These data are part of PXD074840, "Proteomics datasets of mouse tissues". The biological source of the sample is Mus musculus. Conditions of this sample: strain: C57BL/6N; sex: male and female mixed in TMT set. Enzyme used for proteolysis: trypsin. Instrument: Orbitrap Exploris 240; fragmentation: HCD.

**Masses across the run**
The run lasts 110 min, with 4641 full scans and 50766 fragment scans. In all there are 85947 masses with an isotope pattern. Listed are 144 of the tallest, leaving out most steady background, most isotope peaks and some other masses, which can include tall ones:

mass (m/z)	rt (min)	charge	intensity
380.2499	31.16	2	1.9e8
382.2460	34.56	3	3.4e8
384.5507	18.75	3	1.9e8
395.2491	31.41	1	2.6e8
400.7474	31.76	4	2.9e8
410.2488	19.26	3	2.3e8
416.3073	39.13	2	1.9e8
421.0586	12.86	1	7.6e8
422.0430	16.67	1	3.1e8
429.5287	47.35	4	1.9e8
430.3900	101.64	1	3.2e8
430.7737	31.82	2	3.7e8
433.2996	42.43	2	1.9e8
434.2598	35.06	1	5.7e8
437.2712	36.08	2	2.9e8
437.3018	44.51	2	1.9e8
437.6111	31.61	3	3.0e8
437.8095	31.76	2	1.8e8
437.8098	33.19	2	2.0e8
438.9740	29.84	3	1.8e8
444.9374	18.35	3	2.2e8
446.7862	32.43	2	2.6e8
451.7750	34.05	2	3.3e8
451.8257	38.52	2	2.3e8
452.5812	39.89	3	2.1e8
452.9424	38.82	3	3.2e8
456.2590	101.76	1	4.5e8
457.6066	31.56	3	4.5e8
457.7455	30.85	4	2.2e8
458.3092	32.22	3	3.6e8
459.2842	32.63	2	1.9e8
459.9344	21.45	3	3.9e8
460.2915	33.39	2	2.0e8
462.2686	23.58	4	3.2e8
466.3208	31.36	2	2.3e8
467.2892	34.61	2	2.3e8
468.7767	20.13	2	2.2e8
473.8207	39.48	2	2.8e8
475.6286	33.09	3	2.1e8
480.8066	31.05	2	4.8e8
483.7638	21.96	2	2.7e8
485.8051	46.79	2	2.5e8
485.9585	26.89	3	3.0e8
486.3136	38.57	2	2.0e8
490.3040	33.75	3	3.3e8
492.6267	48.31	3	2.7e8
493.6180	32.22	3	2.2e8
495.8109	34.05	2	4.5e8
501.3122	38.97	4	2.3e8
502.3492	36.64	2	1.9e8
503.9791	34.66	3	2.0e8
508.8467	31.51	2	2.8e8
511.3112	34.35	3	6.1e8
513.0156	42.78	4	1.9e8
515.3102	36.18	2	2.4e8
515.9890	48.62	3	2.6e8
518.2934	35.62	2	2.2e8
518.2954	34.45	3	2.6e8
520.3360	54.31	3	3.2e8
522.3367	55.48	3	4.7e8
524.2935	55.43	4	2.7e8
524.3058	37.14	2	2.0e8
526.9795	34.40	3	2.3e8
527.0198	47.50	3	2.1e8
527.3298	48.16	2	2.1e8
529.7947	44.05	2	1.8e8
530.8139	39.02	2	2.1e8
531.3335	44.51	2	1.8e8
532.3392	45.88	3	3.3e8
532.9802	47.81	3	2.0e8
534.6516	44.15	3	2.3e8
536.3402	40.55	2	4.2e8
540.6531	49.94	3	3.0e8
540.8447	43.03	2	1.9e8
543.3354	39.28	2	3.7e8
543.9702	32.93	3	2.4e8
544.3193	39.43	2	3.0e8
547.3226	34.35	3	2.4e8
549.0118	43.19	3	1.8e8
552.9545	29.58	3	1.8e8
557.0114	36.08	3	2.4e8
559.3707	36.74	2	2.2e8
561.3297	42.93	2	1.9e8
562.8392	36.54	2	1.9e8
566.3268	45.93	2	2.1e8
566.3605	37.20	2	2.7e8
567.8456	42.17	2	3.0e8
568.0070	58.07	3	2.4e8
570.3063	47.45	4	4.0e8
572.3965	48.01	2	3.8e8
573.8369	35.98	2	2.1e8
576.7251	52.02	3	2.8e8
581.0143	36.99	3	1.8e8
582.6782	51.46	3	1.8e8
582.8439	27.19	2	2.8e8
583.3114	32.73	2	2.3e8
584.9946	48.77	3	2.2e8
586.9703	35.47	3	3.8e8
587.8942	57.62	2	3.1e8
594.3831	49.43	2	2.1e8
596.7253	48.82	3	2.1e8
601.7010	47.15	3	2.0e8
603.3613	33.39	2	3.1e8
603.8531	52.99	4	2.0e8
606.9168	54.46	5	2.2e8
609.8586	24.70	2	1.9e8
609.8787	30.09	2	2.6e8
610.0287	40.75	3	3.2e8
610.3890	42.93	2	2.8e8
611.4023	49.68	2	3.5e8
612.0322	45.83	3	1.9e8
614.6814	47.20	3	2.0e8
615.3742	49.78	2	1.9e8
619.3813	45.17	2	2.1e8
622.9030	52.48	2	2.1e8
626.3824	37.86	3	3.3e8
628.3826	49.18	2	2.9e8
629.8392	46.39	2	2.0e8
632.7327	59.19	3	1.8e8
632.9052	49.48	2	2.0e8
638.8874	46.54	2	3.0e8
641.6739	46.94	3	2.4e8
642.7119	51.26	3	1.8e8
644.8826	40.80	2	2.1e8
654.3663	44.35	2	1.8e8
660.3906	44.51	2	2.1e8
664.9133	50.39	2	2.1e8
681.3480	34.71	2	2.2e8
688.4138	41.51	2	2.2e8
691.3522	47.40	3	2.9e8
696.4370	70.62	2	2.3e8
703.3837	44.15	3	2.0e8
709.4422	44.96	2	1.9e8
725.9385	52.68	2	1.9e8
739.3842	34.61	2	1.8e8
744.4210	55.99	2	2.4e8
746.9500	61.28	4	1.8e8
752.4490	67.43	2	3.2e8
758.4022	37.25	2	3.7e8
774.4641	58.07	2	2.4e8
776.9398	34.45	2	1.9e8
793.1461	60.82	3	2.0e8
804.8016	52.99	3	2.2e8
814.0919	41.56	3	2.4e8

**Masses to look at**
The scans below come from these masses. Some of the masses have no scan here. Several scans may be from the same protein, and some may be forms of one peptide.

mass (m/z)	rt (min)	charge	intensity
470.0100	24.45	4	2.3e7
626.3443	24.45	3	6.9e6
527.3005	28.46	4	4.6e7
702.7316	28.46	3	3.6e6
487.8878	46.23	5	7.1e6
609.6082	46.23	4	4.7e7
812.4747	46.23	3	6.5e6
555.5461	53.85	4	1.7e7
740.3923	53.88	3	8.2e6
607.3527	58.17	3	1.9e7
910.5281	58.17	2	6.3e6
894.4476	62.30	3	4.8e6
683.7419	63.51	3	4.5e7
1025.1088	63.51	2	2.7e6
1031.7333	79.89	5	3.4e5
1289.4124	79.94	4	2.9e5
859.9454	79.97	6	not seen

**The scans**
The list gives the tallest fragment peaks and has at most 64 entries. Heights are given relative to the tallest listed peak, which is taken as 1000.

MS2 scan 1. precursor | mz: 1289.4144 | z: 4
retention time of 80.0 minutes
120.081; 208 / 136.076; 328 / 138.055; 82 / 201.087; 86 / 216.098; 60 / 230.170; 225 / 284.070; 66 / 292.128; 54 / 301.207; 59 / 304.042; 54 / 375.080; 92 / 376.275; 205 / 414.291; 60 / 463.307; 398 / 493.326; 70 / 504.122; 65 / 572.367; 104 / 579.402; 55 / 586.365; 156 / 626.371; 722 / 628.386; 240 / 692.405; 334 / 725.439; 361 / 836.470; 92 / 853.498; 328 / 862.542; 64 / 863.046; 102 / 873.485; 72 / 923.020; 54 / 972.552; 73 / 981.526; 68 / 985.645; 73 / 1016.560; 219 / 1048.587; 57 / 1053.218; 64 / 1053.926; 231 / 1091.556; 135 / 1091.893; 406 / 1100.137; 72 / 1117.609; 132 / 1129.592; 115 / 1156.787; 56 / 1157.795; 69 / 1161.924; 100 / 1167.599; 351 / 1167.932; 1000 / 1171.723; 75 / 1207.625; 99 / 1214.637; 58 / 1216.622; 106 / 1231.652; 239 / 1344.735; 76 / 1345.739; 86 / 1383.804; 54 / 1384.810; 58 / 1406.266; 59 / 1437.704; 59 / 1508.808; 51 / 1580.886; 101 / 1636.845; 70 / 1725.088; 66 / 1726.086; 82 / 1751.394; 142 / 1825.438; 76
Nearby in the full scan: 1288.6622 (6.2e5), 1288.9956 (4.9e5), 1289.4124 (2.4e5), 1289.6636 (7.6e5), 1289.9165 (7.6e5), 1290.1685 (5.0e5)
Peptide call: (+229.16)-ALVDK(+229.16)WPDFNTVVVRPQEQEMTDDLDFYINTYQVYSK(+229.16)
Confidence in the match: 0.99
Fragment assignments: 376.275: y1, 463.307: y2, 626.371: y3, 725.439: y4, 853.498: y5, 1016.560: y6, 1117.609: y7, 1231.652: y8, 1344.735: y9, 301.207: b1, 414.291: b2, 628.386: b4, 985.645: b5, 493.326: b5^2+, 1171.723: b6, 586.365: b6^2+, 1383.804: b8, 692.405: b8^2+, 873.485: b11^2+, 923.020: b12^2+, 972.552: b13^2+, 1100.137: b15^2+, 1053.218: b23^3+, 1636.845: b24^2+, 1091.556: b24^3+, 1167.599: b26^3+, 1216.622: b27^3+, 836.470: y5-NH3, 216.098: internal NT, 292.128: internal YQ, 120.081: F immonium, 136.076: Y immonium, 230.170: tag ion, 1091.893: b24^3+ M+1, 1167.932: b26^3+ M+1, 1345.739: y9 M+1, 1384.810: b8 M+1

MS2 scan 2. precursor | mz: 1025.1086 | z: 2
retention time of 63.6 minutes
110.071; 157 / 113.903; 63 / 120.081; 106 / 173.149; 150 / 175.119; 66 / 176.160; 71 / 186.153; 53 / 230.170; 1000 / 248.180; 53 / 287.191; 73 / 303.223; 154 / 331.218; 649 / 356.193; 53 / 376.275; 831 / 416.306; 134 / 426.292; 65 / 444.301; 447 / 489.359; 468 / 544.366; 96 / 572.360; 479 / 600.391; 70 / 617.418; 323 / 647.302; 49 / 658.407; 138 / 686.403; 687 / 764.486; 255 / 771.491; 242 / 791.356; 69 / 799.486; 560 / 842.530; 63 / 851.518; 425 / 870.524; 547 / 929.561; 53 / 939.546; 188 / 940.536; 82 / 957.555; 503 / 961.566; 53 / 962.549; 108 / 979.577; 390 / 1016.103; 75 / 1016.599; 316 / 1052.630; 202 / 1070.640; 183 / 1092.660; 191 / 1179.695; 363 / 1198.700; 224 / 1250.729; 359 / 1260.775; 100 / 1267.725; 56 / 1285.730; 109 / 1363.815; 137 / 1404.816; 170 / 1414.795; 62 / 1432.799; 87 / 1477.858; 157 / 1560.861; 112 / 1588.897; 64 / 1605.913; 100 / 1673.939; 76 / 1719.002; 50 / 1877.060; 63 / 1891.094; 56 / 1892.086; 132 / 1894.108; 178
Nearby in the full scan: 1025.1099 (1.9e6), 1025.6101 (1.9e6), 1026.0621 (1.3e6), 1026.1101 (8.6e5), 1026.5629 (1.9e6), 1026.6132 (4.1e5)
Peptide call: (+229.16)-TIQNLASIQSFQIK(+229.16)
Confidence in the match: 0.99
Fragment assignments: 376.275: y1, 489.359: y2, 617.418: y3, 764.486: y4, 851.518: y5, 979.577: y6, 1092.660: y7, 1179.695: y8, 1250.729: y9, 1363.815: y10, 1477.858: y11, 1605.913: y12, 1719.002: y13, 331.218: b1, 444.301: b2, 572.360: b3, 686.403: b4, 799.486: b5, 870.524: b6, 957.555: b7, 1070.640: b8, 1198.700: b9, 1285.730: b10, 1432.799: b11, 1560.861: b12, 1673.939: b13, 600.391: y3-NH3, 961.566: y6-H2O, 962.549: y6-NH3, 1588.897: y12-NH3, 426.292: b2-H2O, 939.546: b7-H2O, 940.536: b7-NH3, 1052.630: b8-H2O, 1267.725: b10-H2O, 1414.795: b11-H2O, 303.223: a1, 416.306: a2, 544.366: a3, 658.407: a4, 771.491: a5, 842.530: a6, 929.561: a7, 1016.103: p-H2O^2+, 1016.599: p-NH3^2+, 356.193: internal IQN, 120.081: F immonium, 230.170: tag ion

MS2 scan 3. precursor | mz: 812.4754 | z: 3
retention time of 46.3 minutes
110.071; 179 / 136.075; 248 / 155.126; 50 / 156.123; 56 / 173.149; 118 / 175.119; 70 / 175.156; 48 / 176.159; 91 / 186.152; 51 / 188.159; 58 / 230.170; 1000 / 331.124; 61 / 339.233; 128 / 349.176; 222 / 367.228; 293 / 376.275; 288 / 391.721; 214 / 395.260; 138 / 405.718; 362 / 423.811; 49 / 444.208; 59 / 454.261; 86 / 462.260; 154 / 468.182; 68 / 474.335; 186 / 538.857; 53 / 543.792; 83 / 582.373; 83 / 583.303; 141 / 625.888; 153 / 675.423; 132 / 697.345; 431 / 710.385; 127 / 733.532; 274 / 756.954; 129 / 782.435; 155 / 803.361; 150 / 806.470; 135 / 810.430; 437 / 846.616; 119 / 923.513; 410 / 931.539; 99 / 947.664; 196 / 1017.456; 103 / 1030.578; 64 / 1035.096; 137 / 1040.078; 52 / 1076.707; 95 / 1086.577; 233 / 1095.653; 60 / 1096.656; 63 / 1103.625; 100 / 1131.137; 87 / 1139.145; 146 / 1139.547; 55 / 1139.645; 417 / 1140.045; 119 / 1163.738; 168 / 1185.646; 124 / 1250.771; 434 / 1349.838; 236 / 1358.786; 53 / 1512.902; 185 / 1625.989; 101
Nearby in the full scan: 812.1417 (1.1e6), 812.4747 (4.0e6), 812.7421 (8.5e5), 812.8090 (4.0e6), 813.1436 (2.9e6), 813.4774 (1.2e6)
Peptide call: (+229.16)-HSENILYVSSETIK(+229.16)K(+229.16)
Confidence in the match: 0.99
Fragment assignments: 376.275: y1, 733.532: y2, 846.616: y3, 423.811: y3^2+, 947.664: y4, 474.335: y4^2+, 1076.707: y5, 538.857: y5^2+, 1163.738: y6, 582.373: y6^2+, 1250.771: y7, 625.888: y7^2+, 1349.838: y8, 675.423: y8^2+, 1512.902: y9, 756.954: y9^2+, 1625.989: y10, 1035.096: y14^2+, 367.228: b1, 454.261: b2, 583.303: b3, 697.345: b4, 349.176: b4^2+, 810.430: b5, 405.718: b5^2+, 923.513: b6, 462.260: b6^2+, 1086.577: b7, 543.792: b7^2+, 1185.646: b8, 1030.578: b14^2+, 339.233: a1, 782.435: a5, 806.470: p-H2O^3+, 331.124: internal SEN, 444.208: internal SENI, 110.071: H immonium, 136.075: Y immonium, 230.170: tag ion

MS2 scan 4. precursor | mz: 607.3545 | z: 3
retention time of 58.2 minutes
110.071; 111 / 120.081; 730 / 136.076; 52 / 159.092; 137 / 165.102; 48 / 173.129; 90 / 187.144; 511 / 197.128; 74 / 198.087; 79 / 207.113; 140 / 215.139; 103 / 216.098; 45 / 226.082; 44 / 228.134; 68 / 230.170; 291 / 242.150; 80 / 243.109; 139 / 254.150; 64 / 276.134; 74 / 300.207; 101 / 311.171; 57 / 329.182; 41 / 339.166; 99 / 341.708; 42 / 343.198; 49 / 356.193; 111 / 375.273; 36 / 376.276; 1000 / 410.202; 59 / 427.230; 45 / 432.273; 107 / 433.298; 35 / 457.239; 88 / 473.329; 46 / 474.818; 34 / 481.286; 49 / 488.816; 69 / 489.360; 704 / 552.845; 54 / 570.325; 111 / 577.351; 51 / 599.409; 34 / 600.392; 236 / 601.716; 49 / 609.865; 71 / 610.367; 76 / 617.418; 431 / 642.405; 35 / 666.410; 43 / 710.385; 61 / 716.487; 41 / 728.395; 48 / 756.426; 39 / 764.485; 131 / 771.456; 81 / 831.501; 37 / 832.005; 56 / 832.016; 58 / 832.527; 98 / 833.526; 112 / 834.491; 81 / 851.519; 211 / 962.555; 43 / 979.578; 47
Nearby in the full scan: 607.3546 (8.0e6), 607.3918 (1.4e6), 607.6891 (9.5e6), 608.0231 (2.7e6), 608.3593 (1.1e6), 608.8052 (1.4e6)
Relative to scan 2, the neutral mass is about 229.16 Da lighter. The peaks in common include that scan's y1, y2, y3, y4, y5 and y6. Shifted by that mass: scan 2's b2 to 215.139, b3 to 343.198, b4 to 457.239, b5 to 570.325, b7 to 728.395.
Peptide call: TIQNLASIQSFQIK(+229.16)
Confidence in the match: 0.99
Fragment assignments: 376.276: y1, 489.360: y2, 617.418: y3, 764.485: y4, 851.519: y5, 979.578: y6, 215.139: b2, 343.198: b3, 457.239: b4, 570.325: b5, 728.395: b7, 599.409: y3-H2O, 600.392: y3-NH3, 834.491: y5-NH3, 962.555: y6-NH3, 481.286: y6-H2O^2+, 197.128: b2-H2O, 710.385: b7-H2O, 187.144: a2, 198.087: internal QS-H2O, 216.098: internal QS, 228.134: internal NL, 242.150: internal IQ, 243.109: internal QN, 276.134: internal FQ, 311.171: internal SIQ-H2O, 329.182: internal SIQ, 356.193: internal IQN, 427.230: internal QNLA, 120.081: F immonium, 230.170: tag ion

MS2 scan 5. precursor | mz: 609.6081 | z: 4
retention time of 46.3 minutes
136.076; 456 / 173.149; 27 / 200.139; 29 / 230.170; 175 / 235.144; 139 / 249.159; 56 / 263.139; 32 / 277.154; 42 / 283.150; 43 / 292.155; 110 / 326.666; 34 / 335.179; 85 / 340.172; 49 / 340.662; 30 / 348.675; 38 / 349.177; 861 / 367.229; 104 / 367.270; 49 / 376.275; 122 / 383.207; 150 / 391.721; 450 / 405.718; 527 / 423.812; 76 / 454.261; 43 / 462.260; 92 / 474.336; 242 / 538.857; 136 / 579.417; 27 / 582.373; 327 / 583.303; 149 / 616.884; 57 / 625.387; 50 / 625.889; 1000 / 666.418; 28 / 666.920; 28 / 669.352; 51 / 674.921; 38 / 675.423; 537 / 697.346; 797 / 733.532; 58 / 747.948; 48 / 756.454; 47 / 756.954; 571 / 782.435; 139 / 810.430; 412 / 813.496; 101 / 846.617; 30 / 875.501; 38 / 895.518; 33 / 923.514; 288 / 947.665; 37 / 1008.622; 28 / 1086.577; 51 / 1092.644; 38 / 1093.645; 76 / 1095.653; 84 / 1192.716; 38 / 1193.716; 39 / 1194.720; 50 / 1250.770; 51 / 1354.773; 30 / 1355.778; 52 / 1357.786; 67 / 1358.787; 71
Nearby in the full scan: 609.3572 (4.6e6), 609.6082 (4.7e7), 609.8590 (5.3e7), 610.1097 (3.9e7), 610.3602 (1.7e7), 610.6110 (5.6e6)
Same neutral mass as scan 3, in a different charge state and at about the same time. Shared peaks include that scan's y4, y4^2+, y5^2+, y6^2+, y7, y7^2+, y8^2+ and y9^2+.
Peptide call: (+229.16)-HSENILYVSSETIK(+229.16)K(+229.16)
Confidence in the match: 0.99
Fragment assignments: 376.275: y1, 733.532: y2, 367.270: y2^2+, 846.617: y3, 423.812: y3^2+, 947.665: y4, 474.336: y4^2+, 538.857: y5^2+, 582.373: y6^2+, 1250.770: y7, 625.889: y7^2+, 675.423: y8^2+, 756.954: y9^2+, 813.496: y10^2+, 367.229: b1, 454.261: b2, 583.303: b3, 292.155: b3^2+, 697.346: b4, 349.177: b4^2+, 810.430: b5, 405.718: b5^2+, 923.514: b6, 462.260: b6^2+, 1086.577: b7, 616.884: y7-H2O^2+, 666.418: y8-H2O^2+, 747.948: y9-H2O^2+, 283.150: b3-H2O^2+, 340.172: b4-H2O^2+, 340.662: b4-NH3^2+, 669.352: a4, 782.435: a5, 895.518: a6, 235.144: internal YV-CO, 249.159: internal LY-CO, 263.139: internal YV, 277.154: internal LY, 136.076: Y immonium, 230.170: tag ion, 666.920: y8-H2O^2+ M+1

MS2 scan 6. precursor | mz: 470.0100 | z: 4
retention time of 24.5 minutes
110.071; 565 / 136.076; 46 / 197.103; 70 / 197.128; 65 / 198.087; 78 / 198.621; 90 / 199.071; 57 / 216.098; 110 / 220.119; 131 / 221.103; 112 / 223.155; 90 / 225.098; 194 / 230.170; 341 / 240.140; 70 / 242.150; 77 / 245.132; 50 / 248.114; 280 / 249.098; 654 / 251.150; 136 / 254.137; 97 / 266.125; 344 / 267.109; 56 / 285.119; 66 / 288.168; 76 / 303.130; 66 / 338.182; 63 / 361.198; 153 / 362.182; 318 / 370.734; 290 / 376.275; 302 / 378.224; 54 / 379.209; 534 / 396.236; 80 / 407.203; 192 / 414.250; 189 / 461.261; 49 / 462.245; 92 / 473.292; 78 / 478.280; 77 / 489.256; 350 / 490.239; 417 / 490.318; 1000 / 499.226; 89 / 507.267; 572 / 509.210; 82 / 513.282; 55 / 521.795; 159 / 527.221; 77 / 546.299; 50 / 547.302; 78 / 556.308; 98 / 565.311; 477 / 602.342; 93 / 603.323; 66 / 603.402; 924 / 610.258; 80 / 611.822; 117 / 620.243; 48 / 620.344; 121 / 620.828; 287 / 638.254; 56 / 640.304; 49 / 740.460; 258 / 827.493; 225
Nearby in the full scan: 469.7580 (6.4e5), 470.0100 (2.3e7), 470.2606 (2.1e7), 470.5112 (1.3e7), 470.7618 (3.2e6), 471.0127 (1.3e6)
Peptide call: QHLQIQSSQSHLNK(+229.16)
Confidence in the match: 0.99
Fragment assignments: 376.275: y1, 490.318: y2, 603.402: y3, 740.460: y4, 370.734: y4^2+, 827.493: y5, 414.250: y5^2+, 478.280: y6^2+, 521.795: y7^2+, 565.311: y8^2+, 266.125: b2, 379.209: b3, 507.267: b4, 254.137: b4^2+, 473.292: y2-NH3, 513.282: y7-NH3^2+, 556.308: y8-H2O^2+, 620.828: y9-NH3^2+, 248.114: b2-H2O, 249.098: b2-NH3, 361.198: b3-H2O, 362.182: b3-NH3, 489.256: b4-H2O, 490.239: b4-NH3, 245.132: b4-H2O^2+, 602.342: b5-H2O, 603.323: b5-NH3, 197.103: internal SH-CO, 198.087: internal QS-H2O, 216.098: internal QS, 223.155: internal HL-CO, 225.098: internal SH, 242.150: internal LQ, 251.150: internal HL, 285.119: internal QSS-H2O, 303.130: internal QSS, 338.182: internal SHL, 110.071: H immonium, 230.170: tag ion

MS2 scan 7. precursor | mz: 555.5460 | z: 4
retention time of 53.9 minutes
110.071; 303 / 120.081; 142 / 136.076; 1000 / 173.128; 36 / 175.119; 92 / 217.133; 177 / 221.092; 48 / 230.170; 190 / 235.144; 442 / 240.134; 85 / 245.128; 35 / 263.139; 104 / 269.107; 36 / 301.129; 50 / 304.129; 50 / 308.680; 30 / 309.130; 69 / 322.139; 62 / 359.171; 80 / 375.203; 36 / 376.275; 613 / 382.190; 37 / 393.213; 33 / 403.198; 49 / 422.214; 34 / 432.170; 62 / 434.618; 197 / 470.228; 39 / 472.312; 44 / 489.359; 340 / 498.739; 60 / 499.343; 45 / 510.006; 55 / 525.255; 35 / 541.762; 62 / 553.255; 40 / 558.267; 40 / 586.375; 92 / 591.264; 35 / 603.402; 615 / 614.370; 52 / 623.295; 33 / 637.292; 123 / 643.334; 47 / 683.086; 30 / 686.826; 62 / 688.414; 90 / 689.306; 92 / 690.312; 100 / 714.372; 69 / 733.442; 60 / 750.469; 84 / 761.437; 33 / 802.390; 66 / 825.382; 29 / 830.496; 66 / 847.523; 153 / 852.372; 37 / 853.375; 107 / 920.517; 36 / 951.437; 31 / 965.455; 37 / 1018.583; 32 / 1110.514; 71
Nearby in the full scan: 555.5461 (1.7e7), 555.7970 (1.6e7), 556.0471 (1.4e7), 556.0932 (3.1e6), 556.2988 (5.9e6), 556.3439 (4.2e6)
Peptide call: VYGTVYHMIHGNPFNLK(+229.16)
Confidence in the match: 0.99
Fragment assignments: 376.275: y1, 489.359: y2, 603.402: y3, 750.469: y4, 847.523: y5, 1018.583: y7, 263.139: b2, 951.437: b8, 686.826: b12^2+, 586.375: y3-NH3, 733.442: y4-NH3, 830.496: y5-NH3, 245.128: b2-H2O, 403.198: b4-H2O, 802.390: b7-H2O, 235.144: a2, 221.092: internal YG, 269.107: internal HM, 301.129: internal YH, 304.129: internal YGT-H2O, 309.130: internal HGN, 322.139: internal YGT, 359.171: internal NPF, 375.203: internal FNL, 382.190: internal HMI, 422.214: internal IHGN, 432.170: internal YHM, 110.071: H immonium, 120.081: F immonium, 136.076: Y immonium, 230.170: tag ion

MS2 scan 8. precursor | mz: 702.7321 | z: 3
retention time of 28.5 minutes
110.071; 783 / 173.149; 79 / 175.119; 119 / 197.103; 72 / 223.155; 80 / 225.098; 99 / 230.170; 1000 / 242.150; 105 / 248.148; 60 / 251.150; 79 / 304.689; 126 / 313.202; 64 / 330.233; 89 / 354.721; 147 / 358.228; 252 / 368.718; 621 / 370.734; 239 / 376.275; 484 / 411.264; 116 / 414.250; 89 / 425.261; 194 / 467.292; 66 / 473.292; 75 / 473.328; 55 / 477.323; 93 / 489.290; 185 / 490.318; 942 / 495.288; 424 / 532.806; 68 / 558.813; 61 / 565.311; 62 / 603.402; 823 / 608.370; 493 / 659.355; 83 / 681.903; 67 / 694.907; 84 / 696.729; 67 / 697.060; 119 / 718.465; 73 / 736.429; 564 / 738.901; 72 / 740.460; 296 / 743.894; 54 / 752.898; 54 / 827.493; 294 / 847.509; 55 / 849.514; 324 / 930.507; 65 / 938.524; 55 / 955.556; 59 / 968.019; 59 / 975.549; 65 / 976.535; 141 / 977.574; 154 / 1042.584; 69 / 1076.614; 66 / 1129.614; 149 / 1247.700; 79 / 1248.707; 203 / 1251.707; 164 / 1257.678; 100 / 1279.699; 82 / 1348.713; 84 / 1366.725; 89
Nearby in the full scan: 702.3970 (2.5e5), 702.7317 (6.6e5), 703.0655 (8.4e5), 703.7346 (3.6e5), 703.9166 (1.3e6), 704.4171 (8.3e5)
Compared with scan 6, this peptide measures about 229.16 Da heavier. The peaks in common include scan 6's y1, y2, y3, y4, y4^2+, y5, y5^2+ and y8^2+. Moved by the same mass, divided by the ion's charge: that scan's b2 to 495.288, b3 to 608.370, b4 to 736.429, b4^2+ to 368.718.
Peptide call: (+229.16)-QHLQIQSSQSHLNK(+229.16)
Confidence in the match: 0.99
Fragment assignments: 376.275: y1, 490.318: y2, 603.402: y3, 740.460: y4, 370.734: y4^2+, 827.493: y5, 414.250: y5^2+, 955.556: y6, 1042.584: y7, 1129.614: y8, 565.311: y8^2+, 1257.678: y9, 358.228: b1, 495.288: b2, 248.148: b2^2+, 608.370: b3, 304.689: b3^2+, 736.429: b4, 368.718: b4^2+, 849.514: b5, 425.261: b5^2+, 977.574: b6, 489.290: b6^2+, 532.806: b7^2+, 1279.699: b9, 1366.725: b10, 473.292: y2-NH3, 938.524: y6-NH3, 1348.713: b10-H2O, 330.233: a1, 467.292: a2, 1251.707: a9, 696.729: p-H2O^3+, 697.060: p-NH3^3+, 197.103: internal SH-CO, 223.155: internal HL-CO, 225.098: internal SH, 242.150: internal LQ, 251.150: internal HL, 110.071: H immonium, 230.170: tag ion

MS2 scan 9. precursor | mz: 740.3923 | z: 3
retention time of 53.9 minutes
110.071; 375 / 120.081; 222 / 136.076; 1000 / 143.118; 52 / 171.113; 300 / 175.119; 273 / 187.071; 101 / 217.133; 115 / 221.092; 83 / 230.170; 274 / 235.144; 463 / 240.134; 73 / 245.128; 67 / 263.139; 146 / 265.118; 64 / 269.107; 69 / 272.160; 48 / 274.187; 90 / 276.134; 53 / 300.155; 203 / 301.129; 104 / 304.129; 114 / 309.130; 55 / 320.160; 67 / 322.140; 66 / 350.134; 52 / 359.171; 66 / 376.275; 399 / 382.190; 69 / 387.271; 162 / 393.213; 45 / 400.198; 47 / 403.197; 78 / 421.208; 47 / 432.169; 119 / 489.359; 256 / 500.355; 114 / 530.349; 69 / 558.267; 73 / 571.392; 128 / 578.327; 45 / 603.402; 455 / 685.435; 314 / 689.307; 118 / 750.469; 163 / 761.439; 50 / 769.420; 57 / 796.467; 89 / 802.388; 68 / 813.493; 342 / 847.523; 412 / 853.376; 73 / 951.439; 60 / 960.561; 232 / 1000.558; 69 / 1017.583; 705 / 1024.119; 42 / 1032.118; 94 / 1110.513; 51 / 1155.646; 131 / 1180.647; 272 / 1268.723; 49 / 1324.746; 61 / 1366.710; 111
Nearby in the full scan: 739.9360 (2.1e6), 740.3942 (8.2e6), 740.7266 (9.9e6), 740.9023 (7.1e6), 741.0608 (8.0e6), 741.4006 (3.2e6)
Same neutral mass as scan 7, in a different charge state and at about the same time. Shared peaks include scan 7's b2, b8, y1, y2, y3, y4 and y5.
Peptide call: VYGTVYHMIHGNPFNLK(+229.16)
Confidence in the match: 0.99
Fragment assignments: 376.275: y1, 489.359: y2, 603.402: y3, 750.469: y4, 847.523: y5, 1155.646: y8, 578.327: y8^2+, 1268.723: y9, 263.139: b2, 320.160: b3, 421.208: b4, 951.439: b8, 245.128: b2-H2O, 403.197: b4-H2O, 802.388: b7-H2O, 235.144: a2, 393.213: a4, 221.092: internal YG, 269.107: internal HM, 301.129: internal YH, 304.129: internal YGT-H2O, 309.130: internal HGN, 322.140: internal YGT, 359.171: internal NPF, 382.190: internal HMI, 400.198: internal VYH, 432.169: internal YHM, 110.071: H immonium, 120.081: F immonium, 136.076: Y immonium, 230.170: tag ion

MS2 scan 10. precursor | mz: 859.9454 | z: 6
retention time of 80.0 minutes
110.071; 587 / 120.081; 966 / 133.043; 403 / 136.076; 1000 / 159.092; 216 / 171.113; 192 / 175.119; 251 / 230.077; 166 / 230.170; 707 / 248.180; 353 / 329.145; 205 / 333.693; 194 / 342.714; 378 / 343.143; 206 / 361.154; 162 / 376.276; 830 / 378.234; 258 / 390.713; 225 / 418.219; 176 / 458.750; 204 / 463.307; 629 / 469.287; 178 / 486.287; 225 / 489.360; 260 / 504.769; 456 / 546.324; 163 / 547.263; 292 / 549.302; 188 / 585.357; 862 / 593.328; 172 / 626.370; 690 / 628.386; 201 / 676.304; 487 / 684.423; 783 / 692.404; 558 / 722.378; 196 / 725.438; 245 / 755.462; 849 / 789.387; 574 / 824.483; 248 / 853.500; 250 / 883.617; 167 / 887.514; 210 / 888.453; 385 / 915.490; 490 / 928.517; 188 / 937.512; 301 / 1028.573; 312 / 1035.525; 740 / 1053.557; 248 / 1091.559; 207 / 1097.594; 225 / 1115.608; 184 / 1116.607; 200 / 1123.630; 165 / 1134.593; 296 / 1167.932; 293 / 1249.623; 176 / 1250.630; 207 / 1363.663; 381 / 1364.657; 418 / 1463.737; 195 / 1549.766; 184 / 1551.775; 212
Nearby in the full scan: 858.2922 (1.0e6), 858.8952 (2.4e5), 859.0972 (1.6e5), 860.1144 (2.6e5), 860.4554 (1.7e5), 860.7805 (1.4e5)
Same neutral mass as scan 1, in a different charge state and at about the same time. Shared peaks include scan 1's b4, b8^2+, b24^3+, y1, y2, y3, y4 and y5.
Peptide call: (+229.16)-ALVDK(+229.16)WPDFNTVVVRPQEQEMTDDLDFYINTYQVYSK(+229.16)
Confidence in the match: 0.90
Fragment assignments: 376.276: y1, 463.307: y2, 626.370: y3, 725.438: y4, 853.500: y5, 628.386: b4, 692.404: b8^2+, 937.512: b20^3+, 1091.559: b24^3+, 120.081: F immonium, 136.076: Y immonium, 159.092: W immonium, 230.170: tag ion

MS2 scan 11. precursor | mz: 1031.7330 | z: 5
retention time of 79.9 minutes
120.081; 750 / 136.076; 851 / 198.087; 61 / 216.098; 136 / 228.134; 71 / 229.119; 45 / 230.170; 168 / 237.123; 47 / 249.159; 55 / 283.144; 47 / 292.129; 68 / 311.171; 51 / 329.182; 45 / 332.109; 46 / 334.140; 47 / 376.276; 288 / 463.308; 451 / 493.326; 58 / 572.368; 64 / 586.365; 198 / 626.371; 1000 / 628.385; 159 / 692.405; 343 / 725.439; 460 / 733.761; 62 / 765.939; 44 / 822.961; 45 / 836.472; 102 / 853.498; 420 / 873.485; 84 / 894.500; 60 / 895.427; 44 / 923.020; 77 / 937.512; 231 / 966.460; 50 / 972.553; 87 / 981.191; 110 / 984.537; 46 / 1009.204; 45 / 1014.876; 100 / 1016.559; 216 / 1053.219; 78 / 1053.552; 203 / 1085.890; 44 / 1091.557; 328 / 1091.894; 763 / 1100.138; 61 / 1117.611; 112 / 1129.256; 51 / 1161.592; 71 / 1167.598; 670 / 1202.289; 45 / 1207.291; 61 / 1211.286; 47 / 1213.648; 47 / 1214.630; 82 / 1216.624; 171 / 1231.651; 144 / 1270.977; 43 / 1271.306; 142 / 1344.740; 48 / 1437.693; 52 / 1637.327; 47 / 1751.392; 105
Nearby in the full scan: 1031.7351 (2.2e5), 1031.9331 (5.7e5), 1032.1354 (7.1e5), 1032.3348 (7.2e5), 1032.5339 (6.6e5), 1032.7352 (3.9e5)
Same neutral mass as scan 1, in a different charge state and at about the same time. Recurring here: scan 1's y2, y3, y4, y5, y6, y7, y8 and y9.
Peptide call: (+229.16)-ALVDK(+229.16)WPDFNTVVVRPQEQEMTDDLDFYINTYQVYSK(+229.16)
Confidence in the match: 0.99
Fragment assignments: 376.276: y1, 463.308: y2, 626.371: y3, 725.439: y4, 853.498: y5, 1016.559: y6, 1117.611: y7, 1231.651: y8, 1344.740: y9, 628.385: b4, 493.326: b5^2+, 586.365: b6^2+, 692.405: b8^2+, 765.939: b9^2+, 822.961: b10^2+, 873.485: b11^2+, 923.020: b12^2+, 972.553: b13^2+, 1100.138: b15^2+, 733.761: b15^3+, 894.500: b19^3+, 937.512: b20^3+, 981.191: b21^3+, 1014.876: b22^3+, 1053.219: b23^3+, 1091.557: b24^3+, 1129.256: b25^3+, 1167.598: b26^3+, 1216.624: b27^3+, 1270.977: b28^3+, 836.472: y5-NH3, 1213.648: y8-H2O, 1214.630: y8-NH3, 198.087: internal NT-H2O, 216.098: internal NT, 228.134: internal IN, 229.119: internal DL, 292.129: internal YQ, 311.171: internal INT-H2O, 329.182: internal INT, 332.109: internal TDD, 120.081: F immonium, 136.076: Y immonium, 230.170: tag ion, 1053.552: b23^3+ M+1, 1091.894: b24^3+ M+1, 1271.306: b28^3+ M+1

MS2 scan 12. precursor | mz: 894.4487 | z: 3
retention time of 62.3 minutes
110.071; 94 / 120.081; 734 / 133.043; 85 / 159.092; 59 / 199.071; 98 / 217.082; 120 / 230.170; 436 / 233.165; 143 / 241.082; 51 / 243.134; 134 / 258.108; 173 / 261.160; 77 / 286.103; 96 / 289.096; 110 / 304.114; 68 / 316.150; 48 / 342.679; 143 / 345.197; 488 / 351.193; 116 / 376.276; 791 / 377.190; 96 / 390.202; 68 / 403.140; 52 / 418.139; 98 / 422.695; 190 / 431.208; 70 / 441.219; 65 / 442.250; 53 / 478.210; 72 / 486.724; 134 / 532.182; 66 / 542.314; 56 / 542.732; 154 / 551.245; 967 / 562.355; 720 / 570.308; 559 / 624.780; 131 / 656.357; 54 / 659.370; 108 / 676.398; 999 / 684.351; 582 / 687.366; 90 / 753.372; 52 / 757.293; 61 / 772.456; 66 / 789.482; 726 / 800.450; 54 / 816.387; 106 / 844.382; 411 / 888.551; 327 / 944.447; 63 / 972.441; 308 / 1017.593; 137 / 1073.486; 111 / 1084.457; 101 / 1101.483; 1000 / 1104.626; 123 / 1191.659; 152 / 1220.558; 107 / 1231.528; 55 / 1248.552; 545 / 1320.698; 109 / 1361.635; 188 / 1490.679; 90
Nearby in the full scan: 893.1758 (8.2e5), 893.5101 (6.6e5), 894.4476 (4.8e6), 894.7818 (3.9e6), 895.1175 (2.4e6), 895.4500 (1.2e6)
Peptide call: (+229.16)-DPQNC(+57.02)QEFLESSEVINWK(+229.16)
Confidence in the match: 0.99
Fragment assignments: 376.276: y1, 562.355: y2, 676.398: y3, 789.482: y4, 888.551: y5, 1017.593: y6, 1104.626: y7, 1191.659: y8, 1320.698: y9, 345.197: b1, 442.250: b2, 570.308: b3, 684.351: b4, 844.382: b5, 972.441: b6, 1101.483: b7, 1248.552: b8, 1361.635: b9, 1490.679: b10, 659.370: y3-NH3, 772.456: y4-NH3, 1084.457: b7-NH3, 1231.528: b8-NH3, 542.314: a3, 656.357: a4, 816.387: a5, 944.447: a6, 1073.486: a7, 1220.558: a8, 199.071: internal ES-H2O, 217.082: internal ES, 233.165: internal FL-CO, 243.134: internal LE, 258.108: internal QE, 261.160: internal FL, 286.103: internal ESS-H2O, 289.096: internal C(+57.02)Q, 304.114: internal ESS, 316.150: internal SEV, 390.202: internal EFL, 403.140: internal QNC(+57.02), 418.139: internal C(+57.02)QE, 532.182: internal NC(+57.02)QE, 757.293: internal PQNC(+57.02)QE, 120.081: F immonium, 133.043: C(cam) immonium, 159.092: W immonium, 230.170: tag ion

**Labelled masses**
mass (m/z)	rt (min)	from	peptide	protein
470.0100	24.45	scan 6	QHLQIQSSQSHLNK(+229.16)	Glyat
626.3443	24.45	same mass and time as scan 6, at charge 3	QHLQIQSSQSHLNK(+229.16)	Glyat
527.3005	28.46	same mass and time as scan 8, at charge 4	(+229.16)-QHLQIQSSQSHLNK(+229.16)	Glyat
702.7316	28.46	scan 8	(+229.16)-QHLQIQSSQSHLNK(+229.16)	Glyat
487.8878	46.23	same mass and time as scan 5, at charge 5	(+229.16)-HSENILYVSSETIK(+229.16)K(+229.16)	Glyat
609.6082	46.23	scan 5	(+229.16)-HSENILYVSSETIK(+229.16)K(+229.16)	Glyat
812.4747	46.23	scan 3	(+229.16)-HSENILYVSSETIK(+229.16)K(+229.16)	Glyat
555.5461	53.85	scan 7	VYGTVYHMIHGNPFNLK(+229.16)	Glyat
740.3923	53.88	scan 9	VYGTVYHMIHGNPFNLK(+229.16)	Glyat
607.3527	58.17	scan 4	TIQNLASIQSFQIK(+229.16)	Glyat
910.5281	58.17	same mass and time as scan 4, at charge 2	TIQNLASIQSFQIK(+229.16)	Glyat
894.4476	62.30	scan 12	(+229.16)-DPQNC(+57.02)QEFLESSEVINWK(+229.16)	Glyat
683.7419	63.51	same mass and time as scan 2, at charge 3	(+229.16)-TIQNLASIQSFQIK(+229.16)	Glyat
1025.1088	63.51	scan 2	(+229.16)-TIQNLASIQSFQIK(+229.16)	Glyat
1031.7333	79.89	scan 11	(+229.16)-ALVDK(+229.16)WPDFNTVVVRPQEQEMTDDLDFYINTYQVYSK(+229.16)	Glyat
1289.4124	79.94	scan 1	(+229.16)-ALVDK(+229.16)WPDFNTVVVRPQEQEMTDDLDFYINTYQVYSK(+229.16)	Glyat
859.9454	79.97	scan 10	(+229.16)-ALVDK(+229.16)WPDFNTVVVRPQEQEMTDDLDFYINTYQVYSK(+229.16)	Glyat

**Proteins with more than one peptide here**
- Scans 1, 2, 3, 4, 5, 6, 7, 8, 9, 10, 11 and 12: 6 peptides of Glycine N-acyltransferase (Glyat, Q91XE0). These scans cover residues 28-142 of its 296 residues.